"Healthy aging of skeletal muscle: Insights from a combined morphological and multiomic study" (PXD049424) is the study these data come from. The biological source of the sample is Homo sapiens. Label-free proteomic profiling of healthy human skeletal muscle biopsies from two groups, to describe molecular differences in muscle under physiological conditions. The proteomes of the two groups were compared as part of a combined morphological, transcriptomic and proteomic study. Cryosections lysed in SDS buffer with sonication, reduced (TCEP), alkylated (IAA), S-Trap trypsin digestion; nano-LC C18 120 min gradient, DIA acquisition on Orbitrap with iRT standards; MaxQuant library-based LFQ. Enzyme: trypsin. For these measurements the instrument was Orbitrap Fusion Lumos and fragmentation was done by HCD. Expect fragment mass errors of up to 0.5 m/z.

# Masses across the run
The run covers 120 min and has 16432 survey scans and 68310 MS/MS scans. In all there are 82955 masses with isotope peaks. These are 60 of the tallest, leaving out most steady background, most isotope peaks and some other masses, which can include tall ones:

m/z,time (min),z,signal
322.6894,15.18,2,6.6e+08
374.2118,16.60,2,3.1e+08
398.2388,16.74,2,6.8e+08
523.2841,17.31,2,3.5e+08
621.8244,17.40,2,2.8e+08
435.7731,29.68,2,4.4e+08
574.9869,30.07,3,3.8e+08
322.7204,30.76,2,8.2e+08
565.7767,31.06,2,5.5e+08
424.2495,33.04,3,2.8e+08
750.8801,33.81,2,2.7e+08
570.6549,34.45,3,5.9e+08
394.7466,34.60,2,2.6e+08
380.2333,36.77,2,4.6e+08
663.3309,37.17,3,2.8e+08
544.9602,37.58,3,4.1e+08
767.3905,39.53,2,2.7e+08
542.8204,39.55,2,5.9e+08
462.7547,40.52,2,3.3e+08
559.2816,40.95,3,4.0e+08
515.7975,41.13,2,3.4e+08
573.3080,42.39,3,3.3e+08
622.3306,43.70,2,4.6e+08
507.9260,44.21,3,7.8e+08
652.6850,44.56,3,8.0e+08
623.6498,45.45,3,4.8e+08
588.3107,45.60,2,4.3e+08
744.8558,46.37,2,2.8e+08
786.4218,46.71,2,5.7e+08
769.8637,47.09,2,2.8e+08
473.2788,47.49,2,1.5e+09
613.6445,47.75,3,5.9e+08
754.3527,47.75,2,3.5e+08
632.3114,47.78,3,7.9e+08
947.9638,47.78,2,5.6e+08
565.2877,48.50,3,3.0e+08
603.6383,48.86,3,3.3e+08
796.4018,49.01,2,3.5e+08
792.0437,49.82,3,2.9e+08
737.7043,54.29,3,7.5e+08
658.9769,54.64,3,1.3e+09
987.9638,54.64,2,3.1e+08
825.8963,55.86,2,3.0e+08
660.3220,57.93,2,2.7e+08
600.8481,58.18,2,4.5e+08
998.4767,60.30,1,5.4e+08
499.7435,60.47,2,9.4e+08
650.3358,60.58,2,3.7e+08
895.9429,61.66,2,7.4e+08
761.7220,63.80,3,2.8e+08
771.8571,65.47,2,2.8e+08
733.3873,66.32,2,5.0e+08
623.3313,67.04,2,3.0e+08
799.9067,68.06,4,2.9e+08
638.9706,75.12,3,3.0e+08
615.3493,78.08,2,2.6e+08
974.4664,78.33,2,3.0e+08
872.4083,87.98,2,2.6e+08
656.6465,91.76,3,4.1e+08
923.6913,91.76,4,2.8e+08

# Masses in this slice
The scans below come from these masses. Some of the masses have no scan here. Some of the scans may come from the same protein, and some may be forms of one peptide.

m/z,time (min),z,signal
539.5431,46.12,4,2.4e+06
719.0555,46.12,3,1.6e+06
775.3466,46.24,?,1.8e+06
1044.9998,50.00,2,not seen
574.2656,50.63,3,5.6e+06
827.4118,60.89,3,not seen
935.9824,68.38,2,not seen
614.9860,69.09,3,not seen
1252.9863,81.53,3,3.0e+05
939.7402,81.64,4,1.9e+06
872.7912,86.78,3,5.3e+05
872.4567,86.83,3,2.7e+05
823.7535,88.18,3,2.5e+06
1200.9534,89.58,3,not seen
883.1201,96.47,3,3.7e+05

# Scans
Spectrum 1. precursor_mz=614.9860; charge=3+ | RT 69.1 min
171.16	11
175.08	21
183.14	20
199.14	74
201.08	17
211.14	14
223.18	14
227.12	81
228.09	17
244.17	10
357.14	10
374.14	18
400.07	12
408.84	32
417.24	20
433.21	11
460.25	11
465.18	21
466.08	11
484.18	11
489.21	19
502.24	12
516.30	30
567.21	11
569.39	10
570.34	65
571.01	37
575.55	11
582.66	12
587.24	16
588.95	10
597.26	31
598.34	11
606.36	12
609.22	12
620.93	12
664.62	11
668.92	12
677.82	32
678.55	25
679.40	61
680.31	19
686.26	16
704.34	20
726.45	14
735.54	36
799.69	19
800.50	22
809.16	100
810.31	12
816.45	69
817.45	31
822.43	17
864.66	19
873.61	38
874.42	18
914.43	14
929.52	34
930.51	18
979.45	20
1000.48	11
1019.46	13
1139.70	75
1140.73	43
Leading candidate: PEFDGGTPILHYVLER, 99%
Source protein: Titin (TTN, Q8WZ42)
Ion assignments: 175.08: y1 | 417.24: y3 | 516.30: y4 | 679.40: y5 | 816.45: y6 | 408.84: y6²⁺ | 929.52: y7 | 1139.70: y9 | 570.34: y9²⁺ | 620.93: y10²⁺ | 677.82: y12²⁺ | 735.54: y13²⁺ | 809.16: y14²⁺ | 873.61: y15²⁺ | 227.12: b2 | 374.14: b3 | 489.21: b4 | 704.34: b7 | 914.43: b9 | 664.62: b12²⁺ | 668.92: y12-H2O²⁺ | 686.26: b7-H2O | 199.14: a2 | 582.66: b11²⁺ or y15³⁺ | 609.22: precursor-H2O³⁺ | 680.31: y5 isotope | 817.45: y6 isotope | 930.51: y7 isotope | 1140.73: y9 isotope

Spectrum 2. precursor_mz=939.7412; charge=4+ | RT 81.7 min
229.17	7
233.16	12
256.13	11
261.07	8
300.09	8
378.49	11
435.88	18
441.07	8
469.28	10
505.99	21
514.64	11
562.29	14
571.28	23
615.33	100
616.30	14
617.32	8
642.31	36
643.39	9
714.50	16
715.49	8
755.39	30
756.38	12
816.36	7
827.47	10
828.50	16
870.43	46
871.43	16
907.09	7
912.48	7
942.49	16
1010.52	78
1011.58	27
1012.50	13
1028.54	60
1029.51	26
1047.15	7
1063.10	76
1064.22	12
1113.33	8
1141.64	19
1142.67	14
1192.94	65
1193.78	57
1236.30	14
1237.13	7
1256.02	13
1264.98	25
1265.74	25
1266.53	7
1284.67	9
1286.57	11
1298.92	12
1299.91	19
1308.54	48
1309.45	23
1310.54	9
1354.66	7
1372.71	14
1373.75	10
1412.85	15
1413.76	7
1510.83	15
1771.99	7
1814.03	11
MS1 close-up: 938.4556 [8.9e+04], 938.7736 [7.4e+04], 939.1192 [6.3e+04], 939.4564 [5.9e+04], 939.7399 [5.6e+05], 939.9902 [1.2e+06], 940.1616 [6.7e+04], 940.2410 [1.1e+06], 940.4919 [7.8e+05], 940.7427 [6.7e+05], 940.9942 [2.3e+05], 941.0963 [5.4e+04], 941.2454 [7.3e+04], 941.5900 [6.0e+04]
Leading candidate: RGDEIALDASISGSPYPTITWIKDENVIVPEEIK, 99%
Source protein: Titin (TTN, Q8WZ42)
Ion assignments: 615.33: y5 | 714.50: y6 | 827.47: y7 | 1284.67: y11 | 1412.85: y12 | 1192.94: y20²⁺ | 1236.30: y21²⁺ | 1264.98: y22²⁺ | 1308.54: y23²⁺ | 1771.99: y32²⁺ | 571.28: b5 | 642.31: b6 | 755.39: b7 | 378.49: b7²⁺ | 870.43: b8 | 435.88: b8²⁺ | 1028.54: b10 | 514.64: b10²⁺ | 1141.64: b11 | 1372.71: b14 | 441.07: b4-NH3 | 1010.52: b10-H2O | 1354.66: b14-H2O | 616.30: y5 isotope | 715.49: y6 isotope | 756.38: b7 isotope | 871.43: b8 isotope | 1011.58: b10-H2O isotope | 1029.51: b10 isotope | 1142.67: b11 isotope | 1373.75: b14 isotope | 1413.76: y12 isotope

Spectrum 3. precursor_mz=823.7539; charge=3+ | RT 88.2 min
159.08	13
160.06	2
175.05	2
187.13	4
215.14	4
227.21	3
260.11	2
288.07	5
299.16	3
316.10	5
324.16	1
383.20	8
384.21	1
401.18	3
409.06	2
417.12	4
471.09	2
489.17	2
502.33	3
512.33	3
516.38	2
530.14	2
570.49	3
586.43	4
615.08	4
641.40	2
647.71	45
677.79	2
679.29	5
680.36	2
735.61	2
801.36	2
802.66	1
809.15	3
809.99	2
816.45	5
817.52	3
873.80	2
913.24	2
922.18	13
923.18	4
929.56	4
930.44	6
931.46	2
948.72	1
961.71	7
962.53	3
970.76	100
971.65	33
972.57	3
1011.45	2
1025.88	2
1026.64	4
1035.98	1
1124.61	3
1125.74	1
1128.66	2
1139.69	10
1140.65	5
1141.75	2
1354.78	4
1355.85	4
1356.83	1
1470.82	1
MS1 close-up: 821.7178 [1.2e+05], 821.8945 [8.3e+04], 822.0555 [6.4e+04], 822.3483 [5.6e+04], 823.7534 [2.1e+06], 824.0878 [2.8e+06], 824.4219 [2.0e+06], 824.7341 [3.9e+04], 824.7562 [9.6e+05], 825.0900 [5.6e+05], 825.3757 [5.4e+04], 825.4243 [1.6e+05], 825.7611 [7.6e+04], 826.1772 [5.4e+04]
Compared with scan 1, the neutral mass is about 626.30 Da heavier. The peaks in common include that scan's y3, y5, y6, y7, y9, y9²⁺ and y14²⁺.
Leading candidate: LTWEPPEFDGGTPILHYVLER, 99%
Source protein: Titin (TTN, Q8WZ42)
Ion assignments: 417.12: y3 | 679.29: y5 | 816.45: y6 | 929.56: y7 | 1139.69: y9 | 570.49: y9²⁺ | 1354.78: y12 | 809.15: y14²⁺ | 922.18: y16²⁺ | 970.76: y17²⁺ | 647.71: y17³⁺ | 215.14: b2 | 401.18: b3 | 530.14: b4 | 383.20: b3-H2O | 512.33: b4-H2O | 187.13: a2 | 502.33: a4 | 159.08: immonium W | 384.21: b3-H2O isotope | 680.36: y5 isotope | 817.52: y6 isotope | 1140.65: y9 isotope | 1355.85: y12 isotope

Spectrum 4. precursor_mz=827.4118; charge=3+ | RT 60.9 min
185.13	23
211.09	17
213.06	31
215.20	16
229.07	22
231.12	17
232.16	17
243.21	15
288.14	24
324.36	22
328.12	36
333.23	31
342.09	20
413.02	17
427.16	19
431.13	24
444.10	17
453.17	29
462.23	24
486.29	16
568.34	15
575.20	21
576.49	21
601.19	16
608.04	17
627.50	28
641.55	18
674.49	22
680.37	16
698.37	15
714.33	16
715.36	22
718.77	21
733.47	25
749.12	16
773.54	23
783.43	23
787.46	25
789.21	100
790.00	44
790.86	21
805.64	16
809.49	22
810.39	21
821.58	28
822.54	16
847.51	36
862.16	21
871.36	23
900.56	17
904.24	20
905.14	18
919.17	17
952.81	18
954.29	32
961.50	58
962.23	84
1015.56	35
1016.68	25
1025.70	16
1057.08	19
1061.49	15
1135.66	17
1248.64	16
Leading candidate: DPDCKPTIDLETHDIIVIEGEK, 90%
Source protein: Titin (TTN, Q8WZ42)
Ion assignments: 333.23: y3 | 462.23: y4 | 575.20: y5 | 288.14: y5²⁺ | 674.49: y6 | 787.46: y7 | 900.56: y8 | 1015.56: y9 | 627.50: y11²⁺ | 961.50: y17²⁺ | 1025.70: y18²⁺ | 789.21: y21³⁺ | 213.06: b2 | 328.12: b3 | 431.13: b4 | 733.47: b13²⁺ | 847.51: b15²⁺ | 185.13: a2 | 904.24: b16²⁺ or y16-H2O²⁺ | 821.58: precursor-H2O³⁺ | 1016.68: y9 isotope

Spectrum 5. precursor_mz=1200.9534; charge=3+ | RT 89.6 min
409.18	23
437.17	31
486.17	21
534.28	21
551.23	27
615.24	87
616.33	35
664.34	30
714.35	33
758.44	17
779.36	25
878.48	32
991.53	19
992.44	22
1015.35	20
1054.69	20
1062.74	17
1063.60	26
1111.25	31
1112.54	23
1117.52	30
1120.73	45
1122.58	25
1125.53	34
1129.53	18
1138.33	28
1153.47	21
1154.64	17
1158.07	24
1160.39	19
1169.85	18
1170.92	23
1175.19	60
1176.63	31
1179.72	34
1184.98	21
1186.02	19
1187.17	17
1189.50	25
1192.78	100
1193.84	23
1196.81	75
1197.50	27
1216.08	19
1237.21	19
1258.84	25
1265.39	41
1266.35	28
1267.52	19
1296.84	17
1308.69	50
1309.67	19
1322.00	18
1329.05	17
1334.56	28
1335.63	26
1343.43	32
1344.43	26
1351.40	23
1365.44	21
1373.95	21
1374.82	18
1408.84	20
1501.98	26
Relative to scan 2, this peptide measures about 155.10 Da lighter. Shared peaks include that scan's y5, y22²⁺ and y23²⁺.
Leading candidate: GDEIALDASISGSPYPTITWIKDEN(+0.98)VIVPEEIK, 70%
Source protein: Titin (TTN, Q8WZ42), if the peptide is right
Ion assignments: 615.24: y5 | 1265.39: y22²⁺ | 1308.69: y23²⁺ | 1365.44: y24²⁺ | 1408.84: y25²⁺ | 1501.98: y27²⁺ | 486.17: b5 | 1129.53: b12 | 1216.08: b23²⁺ | 1153.47: y10-NH3 | 1329.05: b25-H2O²⁺ | 714.35: y6 or b7 | 616.33: y5 isotope | 1154.64: y10-NH3 isotope

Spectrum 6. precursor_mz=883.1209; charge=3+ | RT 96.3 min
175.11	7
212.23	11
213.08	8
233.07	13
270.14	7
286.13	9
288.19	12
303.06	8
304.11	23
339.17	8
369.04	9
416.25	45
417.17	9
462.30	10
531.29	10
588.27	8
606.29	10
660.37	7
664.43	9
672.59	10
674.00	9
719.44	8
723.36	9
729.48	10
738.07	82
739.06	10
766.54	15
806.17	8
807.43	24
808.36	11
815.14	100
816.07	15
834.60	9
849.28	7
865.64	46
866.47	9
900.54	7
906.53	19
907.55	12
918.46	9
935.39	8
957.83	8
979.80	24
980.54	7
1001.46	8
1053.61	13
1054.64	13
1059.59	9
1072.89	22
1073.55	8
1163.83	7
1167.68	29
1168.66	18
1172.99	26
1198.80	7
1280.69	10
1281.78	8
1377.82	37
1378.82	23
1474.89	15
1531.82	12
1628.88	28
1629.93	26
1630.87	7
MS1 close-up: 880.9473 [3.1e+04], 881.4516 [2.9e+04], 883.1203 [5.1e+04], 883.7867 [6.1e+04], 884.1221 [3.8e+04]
Leading candidate: APC[+31.9898]TVSVLDTPGPPINFVFEDIRK, 40%
Source protein: Titin (TTN, Q8WZ42), if the peptide is right
Ion assignments: 416.25: y3 | 531.29: y4 | 660.37: y5 | 807.43: y6 | 906.53: y7 | 1053.61: y8 | 1167.68: y9 | 1280.69: y10 | 1377.82: y11 | 1474.89: y12 | 738.07: y12²⁺ | 1531.82: y13 | 766.54: y13²⁺ | 1628.88: y14 | 815.14: y14²⁺ | 865.64: y15²⁺ | 979.80: y17²⁺ | 1072.89: y19²⁺ | 304.11: b3 | 918.46: b9 | 806.17: y14-H2O²⁺ | 1163.83: y21-H2O²⁺ | 286.13: b3-H2O | 900.54: b9-H2O | 1001.46: b10-H2O | 1172.99: b22²⁺ or y21²⁺ | 417.17: y3 isotope | 808.36: y6 isotope | 907.55: y7 isotope | 1168.66: y9 isotope | 1281.78: y10 isotope | 1378.82: y11 isotope | 1629.93: y14 isotope

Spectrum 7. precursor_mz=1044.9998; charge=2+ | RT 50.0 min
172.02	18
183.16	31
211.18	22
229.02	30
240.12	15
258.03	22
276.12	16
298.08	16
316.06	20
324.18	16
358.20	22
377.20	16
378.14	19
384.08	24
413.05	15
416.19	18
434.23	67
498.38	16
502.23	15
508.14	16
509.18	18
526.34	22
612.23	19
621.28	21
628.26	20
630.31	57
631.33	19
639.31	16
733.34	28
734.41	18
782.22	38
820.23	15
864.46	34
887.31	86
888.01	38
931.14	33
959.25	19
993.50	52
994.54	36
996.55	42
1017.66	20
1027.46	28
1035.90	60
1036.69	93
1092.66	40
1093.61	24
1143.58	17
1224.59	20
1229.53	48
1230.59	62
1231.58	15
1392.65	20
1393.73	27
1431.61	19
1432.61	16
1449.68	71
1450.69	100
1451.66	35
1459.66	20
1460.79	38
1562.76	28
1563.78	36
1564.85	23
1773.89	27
Leading candidate: NGGSPIIGYHVEMCPVGTEK picked at isotope +1, 90%
Source protein: Titin (TTN, Q8WZ42)
Ion assignments: 276.12: y2 | 377.20: y3 | 434.23: y4 | 630.31: y6 | 733.34: y7 | 864.46: y8 | 993.50: y9 | 1092.66: y10 | 1229.53: y11 | 1392.65: y12 | 1449.68: y13 | 1562.76: y14 | 782.22: y14²⁺ | 887.31: y16²⁺ | 959.25: y18²⁺ | 172.02: b2 | 229.02: b3 | 316.06: b4 | 413.05: b5 | 526.34: b6 | 639.31: b7 | 996.55: b10 | 1224.59: b12 | 416.19: y4-H2O | 1431.61: y13-H2O | 211.18: b3-H2O | 298.08: b4-H2O | 508.14: b6-H2O | 509.18: b6-NH3 | 621.28: b7-H2O | 498.38: a6 | 1035.90: precursor-H2O²⁺ | 631.33: y6 isotope | 994.54: y9 isotope | 1093.61: y10 isotope

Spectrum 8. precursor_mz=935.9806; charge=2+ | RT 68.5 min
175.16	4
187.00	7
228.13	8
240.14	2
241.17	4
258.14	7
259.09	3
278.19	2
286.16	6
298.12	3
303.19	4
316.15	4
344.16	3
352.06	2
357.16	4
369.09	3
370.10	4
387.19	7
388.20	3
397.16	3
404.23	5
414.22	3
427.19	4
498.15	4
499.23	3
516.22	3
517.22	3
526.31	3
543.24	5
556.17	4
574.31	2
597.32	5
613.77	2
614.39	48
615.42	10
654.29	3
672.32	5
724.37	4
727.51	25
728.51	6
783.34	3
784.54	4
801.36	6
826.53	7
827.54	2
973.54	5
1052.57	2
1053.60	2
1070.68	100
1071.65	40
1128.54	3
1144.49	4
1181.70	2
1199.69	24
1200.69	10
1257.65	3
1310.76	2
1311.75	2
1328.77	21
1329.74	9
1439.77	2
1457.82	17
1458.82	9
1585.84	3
Leading candidate: GEVQEEEPFVLPLTQR, 99%
Source protein: Titin (TTN, Q8WZ42)
Ion assignments: 175.16: y1 | 303.19: y2 | 404.23: y3 | 614.39: y5 | 727.51: y6 | 826.53: y7 | 973.54: y8 | 1070.68: y9 | 1199.69: y10 | 1328.77: y11 | 1457.82: y12 | 1585.84: y13 | 187.00: b2 | 414.22: b4 | 543.24: b5 | 672.32: b6 | 801.36: b7 | 1144.49: b10 | 1257.65: b11 | 387.19: y3-NH3 | 597.32: y5-NH3 | 1052.57: y9-H2O | 1181.70: y10-H2O | 1310.76: y11-H2O | 397.16: b4-NH3 | 526.31: b5-NH3 | 654.29: b6-H2O | 783.34: b7-H2O | 258.14: a3 | 615.42: y5 isotope | 728.51: y6 isotope | 827.54: y7 isotope | 1071.65: y9 isotope | 1200.69: y10 isotope | 1329.74: y11 isotope | 1458.82: y12 isotope

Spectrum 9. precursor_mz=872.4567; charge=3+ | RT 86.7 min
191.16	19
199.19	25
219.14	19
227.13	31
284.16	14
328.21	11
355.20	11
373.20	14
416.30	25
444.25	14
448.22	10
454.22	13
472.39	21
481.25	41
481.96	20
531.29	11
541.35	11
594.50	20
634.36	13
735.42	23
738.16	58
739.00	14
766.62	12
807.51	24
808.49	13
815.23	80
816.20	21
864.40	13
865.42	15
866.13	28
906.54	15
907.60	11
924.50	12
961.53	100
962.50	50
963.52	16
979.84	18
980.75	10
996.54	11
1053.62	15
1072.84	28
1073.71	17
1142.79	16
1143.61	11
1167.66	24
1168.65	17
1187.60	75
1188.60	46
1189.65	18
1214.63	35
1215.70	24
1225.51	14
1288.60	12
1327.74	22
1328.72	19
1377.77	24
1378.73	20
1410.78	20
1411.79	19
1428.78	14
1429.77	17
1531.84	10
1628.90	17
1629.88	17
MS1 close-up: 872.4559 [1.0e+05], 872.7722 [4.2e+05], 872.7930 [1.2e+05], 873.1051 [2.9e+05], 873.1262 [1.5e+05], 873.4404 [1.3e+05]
Leading candidate: APCTVSVLDTPGPPINFVFEDIRK, 90%
Source protein: Titin (TTN, Q8WZ42)
Ion assignments: 416.30: y3 | 807.51: y6 | 906.54: y7 | 1053.62: y8 | 1167.66: y9 | 1377.77: y11 | 738.16: y12²⁺ | 1531.84: y13 | 766.62: y13²⁺ | 1628.90: y14 | 815.23: y14²⁺ | 865.42: y15²⁺ | 979.84: y17²⁺ | 1072.84: y19²⁺ | 373.20: b4 | 472.39: b5 | 355.20: b4-H2O | 454.22: b5-H2O | 541.35: b6-H2O | 531.29: y4 or a6 | 808.49: y6 isotope | 1168.65: y9 isotope | 1378.73: y11 isotope | 1629.88: y14 isotope

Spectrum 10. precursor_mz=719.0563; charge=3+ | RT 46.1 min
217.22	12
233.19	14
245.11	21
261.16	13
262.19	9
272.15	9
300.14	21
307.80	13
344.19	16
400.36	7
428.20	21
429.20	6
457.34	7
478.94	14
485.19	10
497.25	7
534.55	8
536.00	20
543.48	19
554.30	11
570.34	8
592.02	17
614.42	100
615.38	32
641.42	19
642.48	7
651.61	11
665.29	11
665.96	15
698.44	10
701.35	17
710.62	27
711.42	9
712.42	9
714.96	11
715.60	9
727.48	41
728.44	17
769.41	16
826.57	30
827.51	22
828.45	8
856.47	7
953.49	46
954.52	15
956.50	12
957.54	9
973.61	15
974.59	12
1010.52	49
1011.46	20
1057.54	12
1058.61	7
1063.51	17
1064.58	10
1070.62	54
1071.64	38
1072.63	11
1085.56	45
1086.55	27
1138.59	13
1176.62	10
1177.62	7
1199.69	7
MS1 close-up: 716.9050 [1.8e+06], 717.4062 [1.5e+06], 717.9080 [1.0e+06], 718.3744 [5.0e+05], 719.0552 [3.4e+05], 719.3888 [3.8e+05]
Relative to scan 8, the neutral mass is about 284.20 Da heavier. The peaks in common include scan 8's y5, y6, y7, y8, y9 and y10. Shifted by that mass: scan 8's b4 to 698.44 (b6 here), b6 to 956.50 (b8 here), b7 to 1085.56 (b9 here).
Leading candidate: RKGEVQEEEPFVLPLTQR, 99%
Source protein: Titin (TTN, Q8WZ42)
Ion assignments: 614.42: y5 | 307.80: y5²⁺ | 727.48: y6 | 826.57: y7 | 973.61: y8 | 1070.62: y9 | 536.00: y9²⁺ | 1199.69: y10 | 570.34: b5 | 698.44: b6 | 956.50: b8 | 478.94: b8²⁺ | 1085.56: b9 | 543.48: b9²⁺ | 592.02: b10²⁺ | 714.96: b12²⁺ | 665.29: b11²⁺ or y11²⁺ | 615.38: y5 isotope | 728.44: y6 isotope | 957.54: b8 isotope | 974.59: y8 isotope | 1071.64: y9 isotope | 1086.55: b9 isotope

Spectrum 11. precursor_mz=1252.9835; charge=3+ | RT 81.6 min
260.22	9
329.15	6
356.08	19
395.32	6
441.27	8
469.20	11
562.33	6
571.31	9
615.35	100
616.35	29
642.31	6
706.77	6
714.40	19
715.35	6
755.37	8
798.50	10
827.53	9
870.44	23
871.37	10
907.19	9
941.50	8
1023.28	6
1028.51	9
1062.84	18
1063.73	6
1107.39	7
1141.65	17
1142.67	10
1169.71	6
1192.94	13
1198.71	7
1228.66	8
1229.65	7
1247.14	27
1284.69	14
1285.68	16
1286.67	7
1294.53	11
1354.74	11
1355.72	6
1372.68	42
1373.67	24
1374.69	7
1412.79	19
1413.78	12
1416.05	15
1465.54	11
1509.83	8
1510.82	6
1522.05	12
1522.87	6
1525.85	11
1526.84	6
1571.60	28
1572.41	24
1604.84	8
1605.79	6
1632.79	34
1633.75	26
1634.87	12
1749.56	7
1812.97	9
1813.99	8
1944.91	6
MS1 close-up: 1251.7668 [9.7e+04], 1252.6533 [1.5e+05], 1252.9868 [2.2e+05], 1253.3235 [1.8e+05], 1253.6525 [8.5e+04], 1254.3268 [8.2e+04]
Leading candidate: RGDEIALDASISGSPYPTITWIKDENVIVPEEIK picked at isotope +1, 50%
Source protein: Titin (TTN, Q8WZ42), if the peptide is right
Ion assignments: 260.22: y2 | 615.35: y5 | 714.40: y6 | 827.53: y7 | 1169.71: y10 | 1284.69: y11 | 1412.79: y12 | 706.77: y12²⁺ | 1525.85: y13 | 1812.97: y15 | 1192.94: y20²⁺ | 329.15: b3 | 571.31: b5 | 642.31: b6 | 755.37: b7 | 870.44: b8 | 941.50: b9 | 1028.51: b10 | 1141.65: b11 | 1228.66: b12 | 1285.68: b13 | 1372.68: b14 | 1632.79: b16 | 1023.28: b20²⁺ | 1294.53: b24²⁺ | 1416.05: b26²⁺ | 1465.54: b27²⁺ | 1522.05: b28²⁺ | 1571.60: b29²⁺ | 441.27: b4-NH3 | 1354.74: b14-H2O | 1604.84: a16 | 907.19: y15²⁺ or b18-H2O²⁺ | 1062.84: y18²⁺ or y29³⁺ | 616.35: y5 isotope | 715.35: y6 isotope | 871.37: b8 isotope | 1142.67: b11 isotope | 1229.65: b12 isotope | 1286.67: b13 isotope | 1355.72: b14-H2O isotope | 1373.67: b14 isotope | 1413.78: y12 isotope | 1526.84: y13 isotope | 1633.75: b16 isotope | 1813.99: y15 isotope

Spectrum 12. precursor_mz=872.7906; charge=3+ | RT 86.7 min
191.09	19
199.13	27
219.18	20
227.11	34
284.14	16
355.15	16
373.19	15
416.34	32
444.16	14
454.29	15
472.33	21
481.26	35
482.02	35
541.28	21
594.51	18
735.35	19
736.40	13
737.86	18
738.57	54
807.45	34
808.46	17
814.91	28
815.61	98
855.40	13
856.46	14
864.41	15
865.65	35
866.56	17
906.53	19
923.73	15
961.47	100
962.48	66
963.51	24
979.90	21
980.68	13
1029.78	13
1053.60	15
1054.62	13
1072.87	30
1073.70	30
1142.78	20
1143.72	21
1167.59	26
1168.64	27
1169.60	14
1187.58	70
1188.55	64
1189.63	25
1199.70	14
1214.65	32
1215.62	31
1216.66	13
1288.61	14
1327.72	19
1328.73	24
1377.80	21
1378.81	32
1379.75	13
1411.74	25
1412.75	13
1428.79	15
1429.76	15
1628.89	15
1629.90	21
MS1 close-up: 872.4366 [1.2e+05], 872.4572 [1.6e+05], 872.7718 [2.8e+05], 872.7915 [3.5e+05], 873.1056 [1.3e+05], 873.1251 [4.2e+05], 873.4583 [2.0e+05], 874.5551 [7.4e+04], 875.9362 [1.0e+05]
Leading candidate: APCTVSVLDTPGPPINFVFEDIRK picked at isotope +1, 70%; else APCTVSVLDTPGPPIN[+0.9840]FVFEDIRK, 15%
A deamidated peptide is hard to tell from a heavier isotope of the unmodified one.
Source protein: Titin (TTN, Q8WZ42)
Ion assignments, assuming the first: 416.34: y3 | 807.45: y6 | 906.53: y7 | 1053.60: y8 | 1167.59: y9 | 1377.80: y11 | 737.86: y12²⁺ | 1628.89: y14 | 814.91: y14²⁺ | 865.65: y15²⁺ | 979.90: y17²⁺ | 1072.87: y19²⁺ | 373.19: b4 | 472.33: b5 | 855.40: b17²⁺ | 856.46: y15-H2O²⁺ | 355.15: b4-H2O | 541.28: b6-H2O | 808.46: y6 isotope | 1054.62: y8 isotope

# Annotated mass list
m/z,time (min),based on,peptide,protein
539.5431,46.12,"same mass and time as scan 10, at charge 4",RKGEVQEEEPFVLPLTQR,TTN
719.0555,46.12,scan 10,RKGEVQEEEPFVLPLTQR,TTN
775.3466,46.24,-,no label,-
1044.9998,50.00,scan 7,NGGSPIIGYHVEMCPVGTEK picked at isotope +1,TTN
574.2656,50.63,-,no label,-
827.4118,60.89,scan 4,DPDCKPTIDLETHDIIVIEGEK,TTN
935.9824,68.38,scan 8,GEVQEEEPFVLPLTQR,TTN
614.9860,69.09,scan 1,PEFDGGTPILHYVLER,TTN
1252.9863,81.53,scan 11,RGDEIALDASISGSPYPTITWIKDENVIVPEEIK picked at isotope +1 (uncertain),"TTN, if the peptide is right"
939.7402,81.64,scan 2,RGDEIALDASISGSPYPTITWIKDENVIVPEEIK,TTN
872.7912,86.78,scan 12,APCTVSVLDTPGPPINFVFEDIRK picked at isotope +1 (uncertain),TTN
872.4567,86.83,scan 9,APCTVSVLDTPGPPINFVFEDIRK,TTN
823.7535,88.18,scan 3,LTWEPPEFDGGTPILHYVLER,TTN
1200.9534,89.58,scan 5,GDEIALDASISGSPYPTITWIKDEN(+0.98)VIVPEEIK (uncertain),"TTN, if the peptide is right"
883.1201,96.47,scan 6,APC[+31.9898]TVSVLDTPGPPINFVFEDIRK (only a guess),"TTN, if the peptide is right"

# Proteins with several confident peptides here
- Scans 1, 2, 3, 4, 7, 8, 9, 10 and 12: 8 peptides of Titin (TTN, Q8WZ42). These scans cover residues 15238-15257, 15309-15330, 15425-15445, 15620-15653, 15663-15680 and 15719-15742 of its 34350 residues. Scans 5, 6 and 11 may belong here too.